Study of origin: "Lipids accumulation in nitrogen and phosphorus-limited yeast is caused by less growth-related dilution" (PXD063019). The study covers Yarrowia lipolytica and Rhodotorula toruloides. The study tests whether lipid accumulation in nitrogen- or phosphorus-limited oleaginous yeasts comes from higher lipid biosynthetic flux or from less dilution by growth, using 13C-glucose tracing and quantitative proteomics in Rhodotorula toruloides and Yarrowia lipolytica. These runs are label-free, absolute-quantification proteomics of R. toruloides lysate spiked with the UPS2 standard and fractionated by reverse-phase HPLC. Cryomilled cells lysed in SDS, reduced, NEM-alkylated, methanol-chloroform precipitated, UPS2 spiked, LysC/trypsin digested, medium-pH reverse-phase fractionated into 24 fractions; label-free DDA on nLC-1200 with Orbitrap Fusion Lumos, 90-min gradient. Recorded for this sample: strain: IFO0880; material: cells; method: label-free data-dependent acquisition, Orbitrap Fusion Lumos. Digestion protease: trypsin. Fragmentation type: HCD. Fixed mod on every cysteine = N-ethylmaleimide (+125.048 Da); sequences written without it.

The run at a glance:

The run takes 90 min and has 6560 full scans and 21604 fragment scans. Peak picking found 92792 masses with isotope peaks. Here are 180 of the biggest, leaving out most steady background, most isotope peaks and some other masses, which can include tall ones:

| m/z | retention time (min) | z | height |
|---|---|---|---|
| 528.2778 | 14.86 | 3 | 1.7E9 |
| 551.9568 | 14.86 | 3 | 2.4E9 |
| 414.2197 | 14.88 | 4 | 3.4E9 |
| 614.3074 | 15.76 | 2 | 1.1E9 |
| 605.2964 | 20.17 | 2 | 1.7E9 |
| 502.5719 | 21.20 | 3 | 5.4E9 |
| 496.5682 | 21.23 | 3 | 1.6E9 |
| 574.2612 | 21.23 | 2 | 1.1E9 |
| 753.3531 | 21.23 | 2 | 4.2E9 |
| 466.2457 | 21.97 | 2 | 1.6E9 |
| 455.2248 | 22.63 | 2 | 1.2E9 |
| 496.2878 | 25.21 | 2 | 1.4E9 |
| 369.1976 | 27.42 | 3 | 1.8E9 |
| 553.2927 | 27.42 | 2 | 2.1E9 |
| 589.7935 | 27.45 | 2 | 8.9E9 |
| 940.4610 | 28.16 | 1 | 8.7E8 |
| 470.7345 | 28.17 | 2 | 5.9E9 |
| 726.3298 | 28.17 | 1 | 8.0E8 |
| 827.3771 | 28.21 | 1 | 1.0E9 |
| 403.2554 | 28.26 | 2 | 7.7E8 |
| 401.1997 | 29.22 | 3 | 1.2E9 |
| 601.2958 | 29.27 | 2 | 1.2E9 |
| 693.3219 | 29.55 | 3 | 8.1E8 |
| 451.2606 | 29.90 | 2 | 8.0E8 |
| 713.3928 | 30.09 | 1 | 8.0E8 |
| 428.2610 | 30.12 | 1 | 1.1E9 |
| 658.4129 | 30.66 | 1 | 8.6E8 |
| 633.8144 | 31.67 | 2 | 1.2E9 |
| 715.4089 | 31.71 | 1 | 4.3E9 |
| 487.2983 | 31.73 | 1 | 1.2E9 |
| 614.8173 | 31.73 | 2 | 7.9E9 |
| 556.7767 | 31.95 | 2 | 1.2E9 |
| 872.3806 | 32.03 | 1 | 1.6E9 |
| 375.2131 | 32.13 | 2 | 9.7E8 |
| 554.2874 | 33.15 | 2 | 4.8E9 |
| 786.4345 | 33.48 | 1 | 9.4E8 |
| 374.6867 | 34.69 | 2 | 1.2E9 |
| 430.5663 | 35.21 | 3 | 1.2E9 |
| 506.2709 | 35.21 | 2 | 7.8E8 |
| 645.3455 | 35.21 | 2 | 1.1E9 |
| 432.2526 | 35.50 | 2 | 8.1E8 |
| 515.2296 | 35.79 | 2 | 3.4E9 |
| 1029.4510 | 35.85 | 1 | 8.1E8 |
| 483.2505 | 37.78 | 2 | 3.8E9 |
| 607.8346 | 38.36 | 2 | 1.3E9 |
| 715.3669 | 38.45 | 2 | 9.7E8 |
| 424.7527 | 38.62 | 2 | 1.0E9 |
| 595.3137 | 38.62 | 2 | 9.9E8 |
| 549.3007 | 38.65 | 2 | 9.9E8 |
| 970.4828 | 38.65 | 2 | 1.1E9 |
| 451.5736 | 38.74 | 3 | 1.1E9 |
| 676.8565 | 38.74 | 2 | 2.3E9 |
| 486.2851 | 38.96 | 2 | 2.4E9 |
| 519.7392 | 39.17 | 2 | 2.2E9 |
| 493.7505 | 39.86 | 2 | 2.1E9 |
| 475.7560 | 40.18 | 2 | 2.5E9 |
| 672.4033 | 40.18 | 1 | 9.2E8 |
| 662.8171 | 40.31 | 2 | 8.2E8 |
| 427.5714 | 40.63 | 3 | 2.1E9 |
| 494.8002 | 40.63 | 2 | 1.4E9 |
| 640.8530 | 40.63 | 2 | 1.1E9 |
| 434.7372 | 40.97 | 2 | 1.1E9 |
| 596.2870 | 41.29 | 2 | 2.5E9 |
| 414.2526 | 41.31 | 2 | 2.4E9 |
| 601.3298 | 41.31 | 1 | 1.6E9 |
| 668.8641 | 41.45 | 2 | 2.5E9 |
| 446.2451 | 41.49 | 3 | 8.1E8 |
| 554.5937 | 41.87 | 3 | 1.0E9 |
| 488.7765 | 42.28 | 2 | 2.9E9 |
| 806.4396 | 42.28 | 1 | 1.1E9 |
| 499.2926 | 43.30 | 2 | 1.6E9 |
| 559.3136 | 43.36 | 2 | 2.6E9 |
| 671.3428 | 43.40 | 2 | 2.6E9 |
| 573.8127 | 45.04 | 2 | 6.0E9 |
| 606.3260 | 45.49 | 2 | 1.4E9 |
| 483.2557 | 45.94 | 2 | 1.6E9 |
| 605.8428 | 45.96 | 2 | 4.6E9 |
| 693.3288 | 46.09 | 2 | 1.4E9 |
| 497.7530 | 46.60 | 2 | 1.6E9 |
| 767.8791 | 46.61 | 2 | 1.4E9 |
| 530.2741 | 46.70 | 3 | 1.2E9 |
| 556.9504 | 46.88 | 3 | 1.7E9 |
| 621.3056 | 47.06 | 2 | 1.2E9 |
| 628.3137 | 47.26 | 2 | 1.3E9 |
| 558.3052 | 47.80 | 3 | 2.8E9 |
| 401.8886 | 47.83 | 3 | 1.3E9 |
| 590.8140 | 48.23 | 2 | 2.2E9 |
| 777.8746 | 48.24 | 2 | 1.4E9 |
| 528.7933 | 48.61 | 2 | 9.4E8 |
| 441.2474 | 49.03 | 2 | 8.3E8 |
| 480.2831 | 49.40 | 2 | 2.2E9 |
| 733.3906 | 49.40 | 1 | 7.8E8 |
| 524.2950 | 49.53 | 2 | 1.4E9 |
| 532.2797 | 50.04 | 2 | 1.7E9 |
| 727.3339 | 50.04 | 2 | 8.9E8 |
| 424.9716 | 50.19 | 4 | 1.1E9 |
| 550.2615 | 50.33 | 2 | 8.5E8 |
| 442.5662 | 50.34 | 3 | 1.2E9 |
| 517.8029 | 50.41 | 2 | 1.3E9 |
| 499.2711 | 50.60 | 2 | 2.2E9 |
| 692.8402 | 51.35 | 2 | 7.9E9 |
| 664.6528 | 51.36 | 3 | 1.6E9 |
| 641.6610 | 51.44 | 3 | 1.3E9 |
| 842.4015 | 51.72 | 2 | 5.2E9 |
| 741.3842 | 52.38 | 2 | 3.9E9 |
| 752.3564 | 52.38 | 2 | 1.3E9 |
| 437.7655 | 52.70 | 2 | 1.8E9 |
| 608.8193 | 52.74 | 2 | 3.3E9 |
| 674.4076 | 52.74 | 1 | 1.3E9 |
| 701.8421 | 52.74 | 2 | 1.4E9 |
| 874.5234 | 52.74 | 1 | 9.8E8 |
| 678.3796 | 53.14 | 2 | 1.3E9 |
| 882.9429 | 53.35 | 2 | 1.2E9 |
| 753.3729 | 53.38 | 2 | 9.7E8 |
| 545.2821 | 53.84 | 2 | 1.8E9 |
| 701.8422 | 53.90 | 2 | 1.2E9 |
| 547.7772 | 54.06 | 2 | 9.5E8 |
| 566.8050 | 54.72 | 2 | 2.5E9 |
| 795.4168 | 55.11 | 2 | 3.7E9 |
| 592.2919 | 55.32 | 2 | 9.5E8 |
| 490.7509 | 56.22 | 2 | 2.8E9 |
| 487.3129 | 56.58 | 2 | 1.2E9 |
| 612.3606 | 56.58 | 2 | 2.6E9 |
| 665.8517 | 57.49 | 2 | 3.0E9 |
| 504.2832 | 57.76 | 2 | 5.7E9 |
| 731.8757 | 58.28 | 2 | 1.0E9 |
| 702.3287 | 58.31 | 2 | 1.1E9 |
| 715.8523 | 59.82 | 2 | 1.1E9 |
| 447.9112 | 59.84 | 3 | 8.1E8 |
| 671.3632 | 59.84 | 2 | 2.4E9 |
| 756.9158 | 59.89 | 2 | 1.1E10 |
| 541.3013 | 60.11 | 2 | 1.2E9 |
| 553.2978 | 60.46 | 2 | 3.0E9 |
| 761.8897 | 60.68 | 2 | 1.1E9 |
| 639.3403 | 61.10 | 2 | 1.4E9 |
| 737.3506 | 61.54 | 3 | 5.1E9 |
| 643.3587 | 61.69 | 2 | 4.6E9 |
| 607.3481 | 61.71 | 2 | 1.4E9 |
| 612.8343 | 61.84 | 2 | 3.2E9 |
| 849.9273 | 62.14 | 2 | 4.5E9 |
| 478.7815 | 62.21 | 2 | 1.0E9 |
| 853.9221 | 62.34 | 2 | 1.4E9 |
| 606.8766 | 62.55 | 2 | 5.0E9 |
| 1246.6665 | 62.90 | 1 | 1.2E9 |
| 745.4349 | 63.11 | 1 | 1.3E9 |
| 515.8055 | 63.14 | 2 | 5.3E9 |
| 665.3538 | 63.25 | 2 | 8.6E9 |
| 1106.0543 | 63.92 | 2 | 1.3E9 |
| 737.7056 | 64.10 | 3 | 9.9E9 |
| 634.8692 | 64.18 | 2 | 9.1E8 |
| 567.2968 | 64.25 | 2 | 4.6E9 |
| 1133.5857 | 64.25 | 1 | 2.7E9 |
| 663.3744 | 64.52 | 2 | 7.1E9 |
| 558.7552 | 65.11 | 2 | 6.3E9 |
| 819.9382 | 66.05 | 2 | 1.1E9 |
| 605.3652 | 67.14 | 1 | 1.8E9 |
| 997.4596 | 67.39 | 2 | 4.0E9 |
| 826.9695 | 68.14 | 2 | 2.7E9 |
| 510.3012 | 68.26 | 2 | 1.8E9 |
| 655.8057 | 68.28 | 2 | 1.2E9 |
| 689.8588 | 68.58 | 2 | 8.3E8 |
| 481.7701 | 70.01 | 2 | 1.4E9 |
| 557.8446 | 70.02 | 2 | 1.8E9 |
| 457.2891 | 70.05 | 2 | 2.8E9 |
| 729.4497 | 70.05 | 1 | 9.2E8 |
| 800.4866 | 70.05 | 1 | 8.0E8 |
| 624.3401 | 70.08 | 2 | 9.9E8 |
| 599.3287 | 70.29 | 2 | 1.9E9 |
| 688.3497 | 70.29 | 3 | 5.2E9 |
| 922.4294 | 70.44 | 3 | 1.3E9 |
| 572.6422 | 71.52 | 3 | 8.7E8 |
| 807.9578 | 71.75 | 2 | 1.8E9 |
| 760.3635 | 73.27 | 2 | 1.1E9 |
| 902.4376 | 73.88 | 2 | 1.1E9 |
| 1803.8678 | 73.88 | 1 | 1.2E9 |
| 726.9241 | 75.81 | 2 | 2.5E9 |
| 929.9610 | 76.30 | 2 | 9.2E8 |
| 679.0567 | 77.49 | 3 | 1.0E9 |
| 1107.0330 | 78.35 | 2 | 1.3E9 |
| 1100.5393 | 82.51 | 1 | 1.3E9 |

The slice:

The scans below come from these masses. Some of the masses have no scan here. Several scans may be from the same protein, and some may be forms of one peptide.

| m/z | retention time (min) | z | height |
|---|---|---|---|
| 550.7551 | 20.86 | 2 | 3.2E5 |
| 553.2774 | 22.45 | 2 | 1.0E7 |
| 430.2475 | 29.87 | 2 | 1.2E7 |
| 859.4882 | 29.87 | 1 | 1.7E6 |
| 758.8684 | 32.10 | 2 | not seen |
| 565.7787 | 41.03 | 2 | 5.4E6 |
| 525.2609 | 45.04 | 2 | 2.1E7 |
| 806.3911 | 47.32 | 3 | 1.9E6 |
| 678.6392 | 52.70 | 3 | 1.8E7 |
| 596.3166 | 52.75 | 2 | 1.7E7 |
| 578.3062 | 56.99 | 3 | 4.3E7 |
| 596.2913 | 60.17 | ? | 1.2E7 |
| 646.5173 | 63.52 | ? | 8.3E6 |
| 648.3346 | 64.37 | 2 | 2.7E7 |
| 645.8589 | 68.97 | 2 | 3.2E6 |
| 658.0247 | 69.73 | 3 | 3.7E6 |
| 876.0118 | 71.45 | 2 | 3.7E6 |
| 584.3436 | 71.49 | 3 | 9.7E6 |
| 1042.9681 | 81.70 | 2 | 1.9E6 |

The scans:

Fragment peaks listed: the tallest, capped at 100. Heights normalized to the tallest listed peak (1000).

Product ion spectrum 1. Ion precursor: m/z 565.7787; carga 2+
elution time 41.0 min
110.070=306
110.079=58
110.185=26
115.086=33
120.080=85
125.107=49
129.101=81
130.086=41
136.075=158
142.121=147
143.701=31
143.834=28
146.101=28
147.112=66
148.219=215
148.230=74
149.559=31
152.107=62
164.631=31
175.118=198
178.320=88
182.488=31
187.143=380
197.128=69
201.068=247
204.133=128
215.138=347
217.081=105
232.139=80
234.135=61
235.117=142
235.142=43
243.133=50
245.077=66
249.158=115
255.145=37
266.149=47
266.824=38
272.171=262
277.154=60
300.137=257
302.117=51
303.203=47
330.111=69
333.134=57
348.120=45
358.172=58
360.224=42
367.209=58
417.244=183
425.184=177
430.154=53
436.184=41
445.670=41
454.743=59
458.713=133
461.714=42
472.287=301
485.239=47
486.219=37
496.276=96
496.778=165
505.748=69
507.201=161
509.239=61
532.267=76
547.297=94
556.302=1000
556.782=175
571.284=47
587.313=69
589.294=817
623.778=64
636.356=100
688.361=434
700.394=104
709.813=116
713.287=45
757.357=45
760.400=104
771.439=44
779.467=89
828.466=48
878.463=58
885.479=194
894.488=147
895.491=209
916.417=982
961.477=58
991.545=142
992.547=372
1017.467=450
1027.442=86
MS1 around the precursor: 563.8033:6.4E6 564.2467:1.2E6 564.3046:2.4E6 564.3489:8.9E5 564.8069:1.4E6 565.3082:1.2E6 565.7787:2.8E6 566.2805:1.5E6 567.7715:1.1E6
Assigned peaks:
- y1 +K, 147.112
- y2 +G, 204.133
- y3 +V, 303.203
- y4 +G, 360.224
- y5 +G, 417.244
- y6 +D, 532.267
- y7 +G, 589.294
- y8 +V, 688.361
- y9 +C, 916.417
- y9++, 458.713
- y10 +T, 1017.467
- y10++, 509.239
- b2 +LT, 215.138
- y1-H2O, 129.101
- y1-NH3, 130.086
- y7-H2O, 571.284
- b2-H2O, 197.128
- b3-H2O, 425.184
- a2, 187.143
Ranked matches:
- LTCVGDGGVGK [99%]
Protein: RHTO0S07e02080g1_1 (RHTO0S_07e02080g, A0A061AYK2)

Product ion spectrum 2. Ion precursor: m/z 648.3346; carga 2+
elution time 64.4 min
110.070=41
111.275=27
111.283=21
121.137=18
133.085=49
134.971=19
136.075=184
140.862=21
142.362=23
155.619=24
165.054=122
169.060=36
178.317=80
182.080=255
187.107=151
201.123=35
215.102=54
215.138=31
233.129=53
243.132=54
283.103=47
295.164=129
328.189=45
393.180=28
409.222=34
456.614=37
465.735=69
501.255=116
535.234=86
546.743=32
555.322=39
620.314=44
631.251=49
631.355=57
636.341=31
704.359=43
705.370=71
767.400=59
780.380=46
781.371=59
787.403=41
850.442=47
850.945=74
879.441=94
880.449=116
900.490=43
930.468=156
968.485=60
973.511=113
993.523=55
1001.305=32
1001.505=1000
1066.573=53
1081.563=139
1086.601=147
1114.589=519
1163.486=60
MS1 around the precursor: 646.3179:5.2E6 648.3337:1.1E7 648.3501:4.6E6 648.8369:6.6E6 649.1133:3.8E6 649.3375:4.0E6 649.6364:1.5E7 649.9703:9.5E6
Assigned peaks:
- y1 +Y, 182.080
- y2 +L, 295.164
- y8, 968.485
- y9 +L, 1081.563
- b2 +DV, 215.102
- b3 +L, 328.189
- b5 +AR, 555.322
- b7 +PD, 767.400
- b8 +Y, 930.468
- b8++, 465.735
- b9 +A, 1001.505
- b9++, 501.255
- b10 +L, 1114.589
- y7-H2O, 879.441
- a2, 187.107
- a9, 973.511
- immonium Y, 136.075
Ranked matches:
- DVLARPDYALY [99%]
Protein: SUN domain-containing protein (FGENESH: predicted gene_1.448, A0A0K3C7D1)

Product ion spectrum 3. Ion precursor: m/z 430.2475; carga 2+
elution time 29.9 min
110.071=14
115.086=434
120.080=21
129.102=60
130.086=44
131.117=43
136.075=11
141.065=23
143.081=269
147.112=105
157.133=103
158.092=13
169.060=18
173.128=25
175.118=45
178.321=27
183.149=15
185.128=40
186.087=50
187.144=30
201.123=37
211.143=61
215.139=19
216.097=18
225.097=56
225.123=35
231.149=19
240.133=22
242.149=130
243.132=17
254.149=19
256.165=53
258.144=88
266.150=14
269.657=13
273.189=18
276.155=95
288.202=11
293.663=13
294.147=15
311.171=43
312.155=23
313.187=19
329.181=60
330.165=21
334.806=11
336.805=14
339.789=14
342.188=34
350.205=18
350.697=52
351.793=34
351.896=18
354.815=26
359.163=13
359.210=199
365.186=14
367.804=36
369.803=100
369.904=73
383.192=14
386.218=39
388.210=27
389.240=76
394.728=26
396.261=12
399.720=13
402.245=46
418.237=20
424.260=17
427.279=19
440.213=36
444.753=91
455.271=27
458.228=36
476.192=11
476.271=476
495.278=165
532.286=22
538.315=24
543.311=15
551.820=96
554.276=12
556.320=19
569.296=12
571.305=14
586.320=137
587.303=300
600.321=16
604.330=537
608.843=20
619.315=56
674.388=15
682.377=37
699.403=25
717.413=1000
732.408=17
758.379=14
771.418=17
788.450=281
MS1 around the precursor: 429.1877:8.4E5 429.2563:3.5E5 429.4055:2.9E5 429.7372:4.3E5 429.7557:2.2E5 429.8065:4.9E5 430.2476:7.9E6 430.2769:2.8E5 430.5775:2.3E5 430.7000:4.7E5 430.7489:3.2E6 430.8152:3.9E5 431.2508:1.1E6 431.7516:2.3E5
Assigned peaks:
- y1 +K, 147.112
- y2 +E, 276.155
- y3 +L, 389.240
- y4 +S, 476.271
- y5 +Q, 604.330
- y6 +L, 717.413
- y6++, 359.210
- y7 +A, 788.450
- y7++, 394.728
- b2 +AA, 143.081
- b3 +L, 256.165
- y1-H2O, 129.102
- y1-NH3, 130.086
- y2-H2O, 258.144
- y5-H2O, 586.320
- y5-NH3, 587.303
- y5-H2O++, 293.663
- y6-H2O, 699.403
- y6-H2O++, 350.205
- y6-NH3++, 350.697
- y7-NH3, 771.418
- y7-NH3++, 386.218
- a2, 115.086
- int(AL-CO), 157.133
- int(SL-CO), 173.128
- int(AL), 185.128
- int(SL), 201.123
- int(LE-CO), 215.139
- int(QS), 216.097
- int(LE-H2O), 225.123
- int(LQ), 242.149
- int(LE), 243.132
- int(LQS-H2O), 311.171
- int(SLE-H2O), 312.155
- int(ALQ), 313.187
- int(LQS), 329.181
- int(SLE), 330.165
Ranked matches:
- AALQSLEK [98%]
Protein: SUN domain-containing protein (FGENESH: predicted gene_1.448, A0A0K3C7D1)
Probably co-isolated: RANITISNSVGR (3+), giving y1 175.118, b3 342.188, b4 455.271, y5 532.286, b5 556.320, y6 619.315

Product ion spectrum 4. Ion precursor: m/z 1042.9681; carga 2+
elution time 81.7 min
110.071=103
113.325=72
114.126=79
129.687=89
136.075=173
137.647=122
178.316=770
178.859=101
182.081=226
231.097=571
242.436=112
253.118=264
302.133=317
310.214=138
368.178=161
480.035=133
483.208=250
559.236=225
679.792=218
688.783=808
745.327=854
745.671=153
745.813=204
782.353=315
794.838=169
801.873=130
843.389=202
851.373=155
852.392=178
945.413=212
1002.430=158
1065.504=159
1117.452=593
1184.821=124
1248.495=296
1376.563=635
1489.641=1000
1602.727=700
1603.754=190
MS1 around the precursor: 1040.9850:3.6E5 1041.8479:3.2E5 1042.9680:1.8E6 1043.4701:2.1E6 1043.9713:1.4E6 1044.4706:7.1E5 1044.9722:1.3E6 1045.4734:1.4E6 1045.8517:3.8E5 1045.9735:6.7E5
Assigned peaks: no ion series assigned
Ranked matches: no peptide assigned

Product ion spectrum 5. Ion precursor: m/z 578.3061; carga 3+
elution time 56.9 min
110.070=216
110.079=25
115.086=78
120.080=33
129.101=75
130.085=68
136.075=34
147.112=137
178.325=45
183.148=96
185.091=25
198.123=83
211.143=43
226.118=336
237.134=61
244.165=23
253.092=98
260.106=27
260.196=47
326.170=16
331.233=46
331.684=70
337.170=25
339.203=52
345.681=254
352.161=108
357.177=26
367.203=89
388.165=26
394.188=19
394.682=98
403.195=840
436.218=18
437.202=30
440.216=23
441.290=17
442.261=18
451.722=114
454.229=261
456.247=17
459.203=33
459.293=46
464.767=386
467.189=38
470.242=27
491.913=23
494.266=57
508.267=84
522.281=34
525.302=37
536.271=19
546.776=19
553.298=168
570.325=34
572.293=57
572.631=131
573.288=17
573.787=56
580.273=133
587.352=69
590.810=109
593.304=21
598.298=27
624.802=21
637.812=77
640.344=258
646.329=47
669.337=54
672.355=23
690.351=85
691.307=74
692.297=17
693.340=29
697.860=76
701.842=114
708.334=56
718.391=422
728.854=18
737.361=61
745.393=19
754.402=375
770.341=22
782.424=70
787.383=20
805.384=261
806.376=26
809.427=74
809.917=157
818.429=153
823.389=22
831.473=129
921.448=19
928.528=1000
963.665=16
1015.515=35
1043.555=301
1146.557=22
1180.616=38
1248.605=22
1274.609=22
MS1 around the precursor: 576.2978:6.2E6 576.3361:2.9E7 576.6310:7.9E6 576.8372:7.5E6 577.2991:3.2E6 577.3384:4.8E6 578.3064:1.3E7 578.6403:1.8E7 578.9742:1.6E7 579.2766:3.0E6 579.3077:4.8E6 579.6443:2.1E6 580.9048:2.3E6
Assigned peaks:
- y1 +K, 147.112
- y2 +I, 260.196
- y3 +A, 331.233
- y4 +Q, 459.293
- y5 +Q, 587.352
- y6 +M, 718.391
- y7 +I, 831.473
- y8 +P, 928.528
- y8++, 464.767
- y9 +D, 1043.555
- y9++, 522.281
- y10 +H, 1180.616
- y10++, 590.810
- y11++ +V, 640.344
- y12++ +D, 697.860
- y13++ +L, 754.402
- y14++ +Q, 818.429
- b2 +PQ, 226.118
- b3 +L, 339.203
- b4 +D, 454.229
- b5 +V, 553.298
- b6 +H, 690.351
- b6++, 345.681
- b7 +D, 805.384
- b7++, 403.195
- b8++ +P, 451.722
- b9 +I, 1015.515
- b9++, 508.267
- b10 +M, 1146.557
- b10++, 573.787
- b11 +Q, 1274.609
- b11++, 637.812
- b12++ +Q, 701.842
- b13++ +A, 737.361
- y1-H2O, 129.101
- y1-NH3, 130.085
- y4-NH3, 442.261
- y5-NH3, 570.325
- y13-H2O++, 745.393
- y14-H2O++, 809.427
- y14-NH3++, 809.917
- b4-H2O, 436.218
- b4-NH3, 437.202
- b5-NH3, 536.271
- b6-NH3++, 337.170
- b7-H2O++, 394.188
- b7-NH3++, 394.682
- b13-NH3++, 728.854
- a2, 198.123
- a5, 525.302
- p-NH3+++, 572.631
- int(PI-CO), 183.148
- int(PI), 211.143
- int(VH), 237.134
- int(HD), 253.092
- int(MQ), 260.106
- int(DPI), 326.170
- int(DVH), 352.161
- int(QLD), 357.177
- int(MQQ), 388.165
- int(QLDV), 456.247
- int(MQQA), 459.203
- int(DVHD), 467.189
- int(PIMQ), 470.242
- int(PIMQQ), 598.298
- int(PIMQQA), 669.337
- immonium H, 110.070
Ranked matches:
- PQLDVHDPIMQQAIK [99%]
Protein: BY PROTMAP: gi|342321557|gb|EGU13490.1| Phophatase 2C family protein [Rhodotorula glutinis ATCC 204091] (FGENESH: predicted gene_8.239, A0A0K3CHU4)

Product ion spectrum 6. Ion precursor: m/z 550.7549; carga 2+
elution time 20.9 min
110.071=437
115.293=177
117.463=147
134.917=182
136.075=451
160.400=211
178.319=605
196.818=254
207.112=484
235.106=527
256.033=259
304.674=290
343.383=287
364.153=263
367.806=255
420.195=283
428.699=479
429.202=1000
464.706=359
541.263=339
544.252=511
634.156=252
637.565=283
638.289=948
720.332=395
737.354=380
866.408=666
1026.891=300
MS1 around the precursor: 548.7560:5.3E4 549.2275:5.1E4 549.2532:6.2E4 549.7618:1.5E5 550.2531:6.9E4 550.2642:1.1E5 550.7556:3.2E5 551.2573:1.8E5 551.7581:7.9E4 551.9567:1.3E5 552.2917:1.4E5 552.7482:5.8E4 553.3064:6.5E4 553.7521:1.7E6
Assigned peaks:
- y6, 638.289
- y7 +V, 737.354
- y8 +E, 866.408
- b2 +YA, 235.106
- b3 +E, 364.153
- y7-NH3, 720.332
- a2, 207.112
- immonium Y, 136.075
Ranked matches:
- YAEVSAM[Oxidation]TGR [90%]
Protein: RHTO0S07e02080g1_1 (RHTO0S_07e02080g, A0A061AYK2)

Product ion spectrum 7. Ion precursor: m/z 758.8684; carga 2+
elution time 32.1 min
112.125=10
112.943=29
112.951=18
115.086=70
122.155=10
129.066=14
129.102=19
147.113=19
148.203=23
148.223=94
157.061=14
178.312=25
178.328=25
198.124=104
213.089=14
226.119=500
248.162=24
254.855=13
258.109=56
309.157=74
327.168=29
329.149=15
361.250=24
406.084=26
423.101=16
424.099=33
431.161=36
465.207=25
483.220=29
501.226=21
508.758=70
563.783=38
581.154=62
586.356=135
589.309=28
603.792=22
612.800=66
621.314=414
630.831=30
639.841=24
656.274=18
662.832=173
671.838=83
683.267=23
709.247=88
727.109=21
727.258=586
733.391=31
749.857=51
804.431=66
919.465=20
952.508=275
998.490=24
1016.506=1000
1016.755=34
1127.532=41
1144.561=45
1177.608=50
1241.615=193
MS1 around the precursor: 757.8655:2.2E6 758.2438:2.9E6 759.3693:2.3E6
Assigned peaks:
- y1 +K, 147.113
- y2 +T, 248.162
- y3 +L, 361.250
- y5 +PQ, 586.356
- y6 +M[Oxidation], 733.391
- y7 +A, 804.431
- y8 +D, 919.465
- y9 +P, 1016.506
- y9++, 508.758
- y10 +Q, 1144.561
- y11 +P, 1241.615
- y11++, 621.314
- y12++ +T, 671.838
- b5, 501.226
- y1-H2O, 129.102
- y9-CH4SO, 952.508
- y9-H2O, 998.490
- y10-NH3, 1127.532
- y10-H2O++, 563.783
- y11-NH3++, 612.800
- y12-CH4SO++, 639.841
- y12-H2O++, 662.832
- b2-H2O, 157.061
- b3-H2O, 258.109
- b5-H2O, 483.220
- p-H2O++, 749.857
- int(PQ-CO), 198.124
- int(PD), 213.089
- int(PQ), 226.119
- int(TPQ-H2O), 309.157
- int(TPQ), 327.168
- int(PDAM[Oxidation]), 431.161
- int(PQPDAM[Oxidation]), 656.274
Ranked matches:
- SSTPQPDAM[Oxidation]PQLTK [99%]
Protein: FGENESH: predicted gene_10.163 protein (FGENESH: predicted gene_10.163, A0A0K3CLZ5)

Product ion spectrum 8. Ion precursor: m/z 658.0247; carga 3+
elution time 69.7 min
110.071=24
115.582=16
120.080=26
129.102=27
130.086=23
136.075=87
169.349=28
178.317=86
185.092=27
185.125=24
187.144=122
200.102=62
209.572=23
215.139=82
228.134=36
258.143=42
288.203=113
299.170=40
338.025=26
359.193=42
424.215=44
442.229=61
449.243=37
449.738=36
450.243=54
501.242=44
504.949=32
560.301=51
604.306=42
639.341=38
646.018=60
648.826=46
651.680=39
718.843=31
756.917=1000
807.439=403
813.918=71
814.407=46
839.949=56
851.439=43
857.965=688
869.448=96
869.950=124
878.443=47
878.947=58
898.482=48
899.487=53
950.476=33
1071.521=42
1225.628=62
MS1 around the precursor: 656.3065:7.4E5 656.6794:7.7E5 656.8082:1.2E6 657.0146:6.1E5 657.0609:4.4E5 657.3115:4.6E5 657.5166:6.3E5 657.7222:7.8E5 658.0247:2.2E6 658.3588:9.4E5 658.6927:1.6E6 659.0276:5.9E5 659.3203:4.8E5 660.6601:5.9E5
Assigned peaks:
- y2 +LR, 288.203
- y5 +NSD, 604.306
- y13++, 756.917
- y14++ +T, 807.439
- y15++ +T, 857.965
- b3 +SGI, 258.143
- b4 +T, 359.193
- b17++, 899.487
- b5-H2O, 442.229
- int(IT-CO), 187.144
- int(IT), 215.139
- int(LN), 228.134
- int(GQL), 299.170
- immonium F, 120.080
Ranked matches:
- SGITTPLRFPGQLNSDLR [90%]
Protein: Tubulin beta chain (RHTO0S_06e07888g, A0A061AWI8)

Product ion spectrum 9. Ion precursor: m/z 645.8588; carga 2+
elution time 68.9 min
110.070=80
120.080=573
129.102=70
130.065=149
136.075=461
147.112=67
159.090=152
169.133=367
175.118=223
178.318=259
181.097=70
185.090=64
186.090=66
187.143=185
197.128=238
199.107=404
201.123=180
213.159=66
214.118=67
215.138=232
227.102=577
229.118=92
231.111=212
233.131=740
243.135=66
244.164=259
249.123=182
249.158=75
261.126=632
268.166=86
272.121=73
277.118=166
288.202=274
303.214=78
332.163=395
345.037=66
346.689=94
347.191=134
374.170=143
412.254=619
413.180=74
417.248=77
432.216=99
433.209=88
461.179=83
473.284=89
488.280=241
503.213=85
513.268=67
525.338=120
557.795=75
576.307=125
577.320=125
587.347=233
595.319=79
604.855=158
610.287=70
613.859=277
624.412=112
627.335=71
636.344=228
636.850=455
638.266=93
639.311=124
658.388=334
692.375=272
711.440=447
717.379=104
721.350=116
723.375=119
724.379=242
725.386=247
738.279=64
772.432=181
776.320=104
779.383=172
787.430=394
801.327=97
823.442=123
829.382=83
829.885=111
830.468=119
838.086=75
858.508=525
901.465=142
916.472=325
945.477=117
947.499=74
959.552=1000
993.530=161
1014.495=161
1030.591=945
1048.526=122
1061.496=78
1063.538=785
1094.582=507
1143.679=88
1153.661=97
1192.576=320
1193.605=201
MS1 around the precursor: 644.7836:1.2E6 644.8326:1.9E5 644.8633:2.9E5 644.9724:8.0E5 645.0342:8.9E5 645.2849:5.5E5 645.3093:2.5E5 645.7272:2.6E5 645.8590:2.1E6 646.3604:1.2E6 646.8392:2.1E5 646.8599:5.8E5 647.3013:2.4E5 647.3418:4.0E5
Assigned peaks:
- y1 +K, 147.112
- y2 +P, 244.164
- y4 +PA, 412.254
- y5 +L, 525.338
- y6 +V, 624.412
- y7 +S, 711.440
- y8 +F, 858.508
- y9 +T, 959.552
- y10 +A, 1030.591
- y11 +L, 1143.679
- b2 +M[Oxidation]L, 261.126
- b3 +A, 332.163
- b4 +T, 433.209
- y1-H2O, 129.102
- b2-CH4SO, 197.128
- b3-CH4SO, 268.166
- a2, 233.131
- p-CH4SO++, 613.859
- p-H2O++, 636.850
- immonium F, 120.080
Ranked matches:
- M[Oxidation]LATFSVLPAPK [99%]
Protein: Tubulin beta chain (RHTO0S_06e07888g, A0A061AWI8)

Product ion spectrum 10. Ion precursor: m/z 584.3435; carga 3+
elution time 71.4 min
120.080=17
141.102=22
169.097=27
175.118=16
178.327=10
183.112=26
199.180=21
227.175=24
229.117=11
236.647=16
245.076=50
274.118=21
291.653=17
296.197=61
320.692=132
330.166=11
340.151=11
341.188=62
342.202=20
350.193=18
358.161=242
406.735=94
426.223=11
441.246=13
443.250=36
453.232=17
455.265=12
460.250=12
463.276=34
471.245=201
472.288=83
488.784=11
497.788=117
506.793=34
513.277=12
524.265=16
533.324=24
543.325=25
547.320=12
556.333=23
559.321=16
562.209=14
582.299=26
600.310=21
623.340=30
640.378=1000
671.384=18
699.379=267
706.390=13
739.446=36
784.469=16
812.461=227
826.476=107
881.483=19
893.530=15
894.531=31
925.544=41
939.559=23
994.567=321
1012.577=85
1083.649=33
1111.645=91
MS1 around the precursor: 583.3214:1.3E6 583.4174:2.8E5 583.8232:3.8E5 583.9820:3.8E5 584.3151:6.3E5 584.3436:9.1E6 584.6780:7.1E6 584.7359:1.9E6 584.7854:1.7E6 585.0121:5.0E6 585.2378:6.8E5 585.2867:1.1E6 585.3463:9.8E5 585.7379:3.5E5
Assigned peaks:
- y1 +R, 175.118
- y4 +PLS, 472.288
- y4++, 236.647
- y5 +A, 543.325
- y6 +P, 640.378
- y6++, 320.692
- y7 +V, 739.446
- y8 +S, 826.476
- y9 +L, 939.559
- b4, 513.277
- b5 +S, 600.310
- b6 +V, 699.379
- b6++, 350.193
- b7 +L, 812.461
- b7++, 406.735
- b8 +L, 925.544
- b8++, 463.276
- b9 +S, 1012.577
- b9++, 506.793
- b10 +V, 1111.645
- b10++, 556.333
- y4-NH3, 455.265
- b5-H2O, 582.299
- b5-H2O++, 291.653
- b6-H2O++, 341.188
- b9-H2O, 994.567
- b9-H2O++, 497.788
- b10-H2O++, 547.320
- a6, 671.384
- a7, 784.469
- a10, 1083.649
- int(PA-CO), 141.102
- int(PA), 169.097
- int(LL-CO), 199.180
- int(LL), 227.175
Ranked matches:
- REQVSVLLSVPAPLSR [99%]
Protein: BY PROTMAP: gi|342321557|gb|EGU13490.1| Phophatase 2C family protein [Rhodotorula glutinis ATCC 204091] (FGENESH: predicted gene_8.239, A0A0K3CHU4)

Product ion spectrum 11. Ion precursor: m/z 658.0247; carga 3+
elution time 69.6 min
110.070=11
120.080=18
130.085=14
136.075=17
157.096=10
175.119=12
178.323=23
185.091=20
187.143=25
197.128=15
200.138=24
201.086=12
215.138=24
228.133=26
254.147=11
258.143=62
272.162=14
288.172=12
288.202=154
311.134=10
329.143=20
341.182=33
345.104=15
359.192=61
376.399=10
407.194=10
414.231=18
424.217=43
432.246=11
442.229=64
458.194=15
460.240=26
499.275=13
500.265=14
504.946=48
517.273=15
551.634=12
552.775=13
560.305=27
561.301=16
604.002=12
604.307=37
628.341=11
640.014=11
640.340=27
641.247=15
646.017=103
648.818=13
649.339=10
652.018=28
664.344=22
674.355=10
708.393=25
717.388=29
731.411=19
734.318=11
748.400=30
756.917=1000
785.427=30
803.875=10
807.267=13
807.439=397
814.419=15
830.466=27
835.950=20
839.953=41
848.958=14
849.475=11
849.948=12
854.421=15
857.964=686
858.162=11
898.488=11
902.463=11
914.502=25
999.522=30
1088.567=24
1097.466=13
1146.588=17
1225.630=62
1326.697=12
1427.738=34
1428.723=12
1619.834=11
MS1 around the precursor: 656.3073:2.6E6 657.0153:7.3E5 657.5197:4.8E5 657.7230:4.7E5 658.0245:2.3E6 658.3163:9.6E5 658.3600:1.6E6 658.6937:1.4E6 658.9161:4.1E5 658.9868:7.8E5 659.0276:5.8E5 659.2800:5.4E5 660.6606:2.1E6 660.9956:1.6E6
The same precursor as scan 8 and at about the same time. Shared peaks include that scan's b3, b4, y2, y5, y13++, y14++ and y15++.
Assigned peaks:
- y1 +R, 175.119
- y2 +L, 288.202
- y5 +NSD, 604.307
- y6 +L, 717.388
- y8 +GQ, 902.463
- y9 +P, 999.522
- y9++, 500.265
- y10 +F, 1146.588
- y12++ +LR, 708.393
- y13++ +P, 756.917
- y14++ +T, 807.439
- y15++ +T, 857.964
- y16++ +I, 914.502
- b3 +SGI, 258.143
- b4 +T, 359.192
- b5 +T, 460.240
- b12++, 628.341
- b15++ +LNS, 785.427
- y13-NH3++, 748.400
- y15-H2O++, 848.958
- b4-H2O, 341.182
- b5-H2O, 442.229
- a5, 432.246
- p-H2O+++, 652.018
- int(IT-CO), 187.143
- int(IT-H2O), 197.128
- int(LN-CO), 200.138
- int(IT), 215.138
- int(LN), 228.133
- int(GIT), 272.162
- immonium F, 120.080
Ranked matches:
- SGITTPLRFPGQLNSDLR [99%]
Protein: Tubulin beta chain (RHTO0S_06e07888g, A0A061AWI8)

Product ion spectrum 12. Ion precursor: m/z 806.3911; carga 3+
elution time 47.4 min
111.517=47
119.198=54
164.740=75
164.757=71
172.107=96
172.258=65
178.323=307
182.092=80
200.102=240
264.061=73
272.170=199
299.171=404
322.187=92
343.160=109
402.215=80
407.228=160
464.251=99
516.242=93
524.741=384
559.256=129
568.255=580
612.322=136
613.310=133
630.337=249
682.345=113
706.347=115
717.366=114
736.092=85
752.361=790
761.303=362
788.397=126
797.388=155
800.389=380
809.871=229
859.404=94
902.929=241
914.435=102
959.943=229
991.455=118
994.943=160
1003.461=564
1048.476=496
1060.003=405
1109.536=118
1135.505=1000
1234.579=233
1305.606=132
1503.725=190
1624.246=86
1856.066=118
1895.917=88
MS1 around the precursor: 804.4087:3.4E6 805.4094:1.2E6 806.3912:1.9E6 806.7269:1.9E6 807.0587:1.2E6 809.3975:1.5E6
Assigned peaks:
- y2 +PR, 272.170
- y8, 991.455
- y9 +G, 1048.476
- y9++, 524.741
- y10 +S, 1135.505
- y10++, 568.255
- y11 +V, 1234.579
- y12 +A, 1305.606
- y14 +PT, 1503.725
- y14++, 752.361
- y15++ +D, 809.871
- y16++ +V, 859.404
- y17++ +S, 902.929
- y18++ +N, 959.943
- y19++ +S, 1003.461
- y20++ +L, 1060.003
- y21++ +V, 1109.536
- b2 +QA, 200.102
- b3 +V, 299.171
- y10-H2O++, 559.256
- y19-NH3++, 994.943
- b2-H2O, 182.092
- b7-H2O, 682.345
- a2, 172.107
- p-H2O+++, 800.389
Ranked matches:
- QAVLSNSVDPTAVSGPHNSHM[Oxidation]PR [99%]
Protein: BY PROTMAP: gi|342321557|gb|EGU13490.1| Phophatase 2C family protein [Rhodotorula glutinis ATCC 204091] (FGENESH: predicted gene_8.239, A0A0K3CHU4)

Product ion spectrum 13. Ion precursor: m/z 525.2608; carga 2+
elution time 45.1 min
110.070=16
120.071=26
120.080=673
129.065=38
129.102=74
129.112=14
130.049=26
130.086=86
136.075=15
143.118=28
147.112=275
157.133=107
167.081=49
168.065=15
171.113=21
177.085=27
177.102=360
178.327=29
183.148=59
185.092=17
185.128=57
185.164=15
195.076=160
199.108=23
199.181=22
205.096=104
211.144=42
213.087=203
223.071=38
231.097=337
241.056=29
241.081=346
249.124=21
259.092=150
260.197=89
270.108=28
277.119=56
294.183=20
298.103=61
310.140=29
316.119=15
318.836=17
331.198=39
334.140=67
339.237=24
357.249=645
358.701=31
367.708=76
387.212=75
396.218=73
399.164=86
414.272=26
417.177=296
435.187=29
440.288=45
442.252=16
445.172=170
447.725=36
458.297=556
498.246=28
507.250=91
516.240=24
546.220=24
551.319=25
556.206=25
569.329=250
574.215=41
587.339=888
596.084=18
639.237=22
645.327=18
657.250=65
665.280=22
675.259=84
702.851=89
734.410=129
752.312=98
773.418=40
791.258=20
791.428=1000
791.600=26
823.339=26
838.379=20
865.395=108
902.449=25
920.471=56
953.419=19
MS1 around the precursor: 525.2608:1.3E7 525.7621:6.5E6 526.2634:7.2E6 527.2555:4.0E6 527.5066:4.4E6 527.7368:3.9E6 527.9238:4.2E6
Assigned peaks:
- y1 +K, 147.112
- y2 +L, 260.197
- y3 +P, 357.249
- y4 +T, 458.297
- y5 +E, 587.339
- y6 +F, 734.410
- y6++, 367.708
- y7 +G, 791.428
- y7++, 396.218
- y8 +E, 920.471
- b2 +EE, 259.092
- y1-H2O, 129.102
- y1-NH3, 130.086
- y3-H2O, 339.237
- y4-H2O, 440.288
- y5-H2O, 569.329
- y6-H2O++, 358.701
- y7-H2O, 773.418
- y7-H2O++, 387.212
- b2-H2O, 241.081
- b3-H2O, 298.103
- b4-H2O, 445.172
- b5-H2O, 574.215
- b6-H2O, 675.259
- a2, 231.097
- int(TP-CO), 171.113
- int(GF-CO), 177.102
- int(PL-CO), 183.148
- int(TP), 199.108
- int(GF), 205.096
- int(PL), 211.144
- int(FE-CO), 249.124
- int(FE), 277.119
- int(EGF), 334.140
- int(GFET), 435.187
- immonium F, 120.080
Ranked matches:
- EEGFETPLK [99%]
Protein: BY PROTMAP: gi|342321557|gb|EGU13490.1| Phophatase 2C family protein [Rhodotorula glutinis ATCC 204091] (FGENESH: predicted gene_8.239, A0A0K3CHU4)

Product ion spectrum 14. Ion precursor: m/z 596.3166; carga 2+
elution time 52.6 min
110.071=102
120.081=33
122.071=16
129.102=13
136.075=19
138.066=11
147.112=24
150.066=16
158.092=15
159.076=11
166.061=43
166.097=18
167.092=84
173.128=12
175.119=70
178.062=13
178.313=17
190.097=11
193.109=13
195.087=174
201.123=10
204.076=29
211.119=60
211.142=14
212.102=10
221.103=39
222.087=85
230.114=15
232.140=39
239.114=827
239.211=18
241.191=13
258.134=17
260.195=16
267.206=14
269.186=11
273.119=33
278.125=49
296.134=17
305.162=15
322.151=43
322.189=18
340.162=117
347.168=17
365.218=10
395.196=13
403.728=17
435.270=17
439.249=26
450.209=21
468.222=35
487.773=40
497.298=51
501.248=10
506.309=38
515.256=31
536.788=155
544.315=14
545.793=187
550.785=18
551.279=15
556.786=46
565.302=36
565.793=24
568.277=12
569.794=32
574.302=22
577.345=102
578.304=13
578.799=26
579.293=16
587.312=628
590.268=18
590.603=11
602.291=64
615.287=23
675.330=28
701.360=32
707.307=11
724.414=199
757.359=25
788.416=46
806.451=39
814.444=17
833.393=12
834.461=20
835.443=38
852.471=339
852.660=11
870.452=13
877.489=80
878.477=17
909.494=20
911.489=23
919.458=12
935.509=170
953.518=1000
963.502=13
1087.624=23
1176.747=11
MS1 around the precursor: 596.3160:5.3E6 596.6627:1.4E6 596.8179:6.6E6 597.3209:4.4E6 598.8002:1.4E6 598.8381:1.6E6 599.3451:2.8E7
Assigned peaks:
- y1 +R, 175.119
- y2 +F, 322.189
- y3 +L, 435.270
- y4 +A, 506.309
- y5 +A, 577.345
- y6 +F, 724.414
- y7 +Q, 852.471
- y8 +T, 953.518
- y9++ +H, 545.793
- b2 +TH, 239.114
- b3 +T, 340.162
- b4 +Q, 468.222
- b5 +F, 615.287
- b7 +AA, 757.359
- b8 +L, 870.452
- y1-NH3, 158.092
- y2-NH3, 305.162
- y7-NH3, 835.443
- y8-H2O, 935.509
- y9-H2O++, 536.788
- b2-H2O, 221.103
- b3-H2O, 322.151
- b4-H2O, 450.209
- a2, 211.119
- p-H2O++, 587.312
- int(TQ-H2O), 212.102
- int(TQ), 230.114
- int(QFA), 347.168
- immonium H, 110.071
- immonium F, 120.081
Ranked matches:
- THTQFAALFR [99%]
Protein: Tubulin beta chain (RHTO0S_06e07888g, A0A061AWI8)

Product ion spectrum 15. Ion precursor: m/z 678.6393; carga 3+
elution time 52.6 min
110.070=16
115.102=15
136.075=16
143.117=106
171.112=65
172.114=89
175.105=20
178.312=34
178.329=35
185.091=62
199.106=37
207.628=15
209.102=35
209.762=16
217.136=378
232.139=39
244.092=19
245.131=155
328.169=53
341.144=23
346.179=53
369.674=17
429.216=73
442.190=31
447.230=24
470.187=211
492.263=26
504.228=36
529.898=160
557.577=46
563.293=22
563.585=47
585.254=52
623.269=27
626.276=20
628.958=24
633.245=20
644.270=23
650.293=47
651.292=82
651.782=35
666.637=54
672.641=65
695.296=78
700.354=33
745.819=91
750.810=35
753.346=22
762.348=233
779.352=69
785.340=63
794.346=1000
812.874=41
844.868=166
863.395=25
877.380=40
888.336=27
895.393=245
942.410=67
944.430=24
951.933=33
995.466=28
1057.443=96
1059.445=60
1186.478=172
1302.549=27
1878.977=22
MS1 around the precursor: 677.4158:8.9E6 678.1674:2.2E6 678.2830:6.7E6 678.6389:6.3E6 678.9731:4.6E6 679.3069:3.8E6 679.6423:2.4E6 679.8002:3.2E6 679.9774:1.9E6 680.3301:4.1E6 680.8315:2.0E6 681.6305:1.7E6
Assigned peaks:
- y2 +GR, 232.139
- y4 +M[Oxidation]L, 492.263
- y5 +A, 563.293
- y6 +H, 700.354
- y8 +ED, 944.430
- y9 +D, 1059.445
- y10++ +W, 623.269
- y11 +G, 1302.549
- y11++, 651.782
- y12++ +S, 695.296
- y13++ +T, 745.819
- y14++ +P, 794.346
- y15++ +T, 844.868
- y15+++, 563.585
- y16++ +T, 895.393
- y17++ +L, 951.933
- b2 +ML, 245.131
- b3 +T, 346.179
- b4 +T, 447.230
- y14-CH4SO++, 762.348
- y14-H2O++, 785.340
- y15-CH4SO++, 812.874
- y16-CH4SO++, 863.395
- b3-H2O, 328.169
- b4-H2O, 429.216
- a2, 217.136
- p-H2O+++, 672.641
- int(TP), 199.106
- int(HA), 209.102
- int(PTSGWD), 644.270
- immonium H, 110.070
Ranked matches:
- MLTTPTSGWDEDHAM[Oxidation]LGR [99%]
Protein: biotin synthase (RHTO0S_03e03840g, A0A061ALU0)
Probably co-isolated: AVEDYQFTCR (2+), giving b2 171.112, y4 651.292, y5 779.352, y6 942.410, y7 1057.443, y8 1186.478

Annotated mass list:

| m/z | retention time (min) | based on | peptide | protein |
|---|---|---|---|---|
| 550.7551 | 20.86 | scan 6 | YAEVSAM[Oxidation]TGR | RHTO0S07e02080g1_1 (A0A061AYK2) |
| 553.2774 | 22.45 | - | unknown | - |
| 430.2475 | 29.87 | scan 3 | AALQSLEK | SUN domain-containing protein (A0A0K3C7D1) |
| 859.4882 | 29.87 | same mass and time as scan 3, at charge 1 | AALQSLEK | SUN domain-containing protein (A0A0K3C7D1) |
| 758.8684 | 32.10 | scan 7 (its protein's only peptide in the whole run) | SSTPQPDAM[Oxidation]PQLTK | FGENESH: predicted gene_10.163 protein (A0A0K3CLZ5) (rests on one peptide) |
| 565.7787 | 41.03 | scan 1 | LTCVGDGGVGK | RHTO0S07e02080g1_1 (A0A061AYK2) |
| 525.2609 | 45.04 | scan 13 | EEGFETPLK | BY PROTMAP: gi|342321557|gb|EGU13490.1| Phophatase 2C family protein [Rhodotorula glutinis ATCC 204091] (A0A0K3CHU4) |
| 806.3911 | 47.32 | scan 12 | QAVLSNSVDPTAVSGPHNSHM[Oxidation]PR | BY PROTMAP: gi|342321557|gb|EGU13490.1| Phophatase 2C family protein [Rhodotorula glutinis ATCC 204091] (A0A0K3CHU4) |
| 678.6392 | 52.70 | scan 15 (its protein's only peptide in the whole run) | MLTTPTSGWDEDHAM[Oxidation]LGR | biotin synthase (A0A061ALU0) (rests on one peptide) |
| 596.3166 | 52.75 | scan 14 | THTQFAALFR | Tubulin beta chain (A0A061AWI8) |
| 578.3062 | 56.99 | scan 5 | PQLDVHDPIMQQAIK | BY PROTMAP: gi|342321557|gb|EGU13490.1| Phophatase 2C family protein [Rhodotorula glutinis ATCC 204091] (A0A0K3CHU4) |
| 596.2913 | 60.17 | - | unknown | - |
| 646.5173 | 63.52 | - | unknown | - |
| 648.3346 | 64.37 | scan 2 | DVLARPDYALY | SUN domain-containing protein (A0A0K3C7D1) |
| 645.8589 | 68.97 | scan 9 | M[Oxidation]LATFSVLPAPK | Tubulin beta chain (A0A061AWI8) |
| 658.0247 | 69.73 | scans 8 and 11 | SGITTPLRFPGQLNSDLR | Tubulin beta chain (A0A061AWI8) |
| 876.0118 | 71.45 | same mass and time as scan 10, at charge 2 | REQVSVLLSVPAPLSR | BY PROTMAP: gi|342321557|gb|EGU13490.1| Phophatase 2C family protein [Rhodotorula glutinis ATCC 204091] (A0A0K3CHU4) |
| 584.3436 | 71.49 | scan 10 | REQVSVLLSVPAPLSR | BY PROTMAP: gi|342321557|gb|EGU13490.1| Phophatase 2C family protein [Rhodotorula glutinis ATCC 204091] (A0A0K3CHU4) |
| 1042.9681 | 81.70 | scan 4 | unknown | - |

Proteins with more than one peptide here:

- Scans 1 and 6: 2 peptides of RHTO0S07e02080g1_1 (RHTO0S_07e02080g, A0A061AYK2). These scans cover residues 53-63 and 200-209 of its 243 residues.
- Scans 2 and 3: 2 peptides of SUN domain-containing protein (FGENESH: predicted gene_1.448, A0A0K3C7D1). These scans cover residues 696-703 and 991-1001 of its 1225 residues.
- Scans 5, 10, 12 and 13: 4 peptides of BY PROTMAP: gi|342321557|gb|EGU13490.1| Phophatase 2C family protein [Rhodotorula glutinis ATCC 204091] (FGENESH: predicted gene_8.239, A0A0K3CHU4). These scans cover residues 529-543, 795-817, 849-864 and 895-903 of its 906 residues.
- Scans 8, 9, 11 and 14: 3 peptides of Tubulin beta chain (RHTO0S_06e07888g, A0A061AWI8). These scans cover residues 164-175, 235-252 and 383-392 of its 451 residues.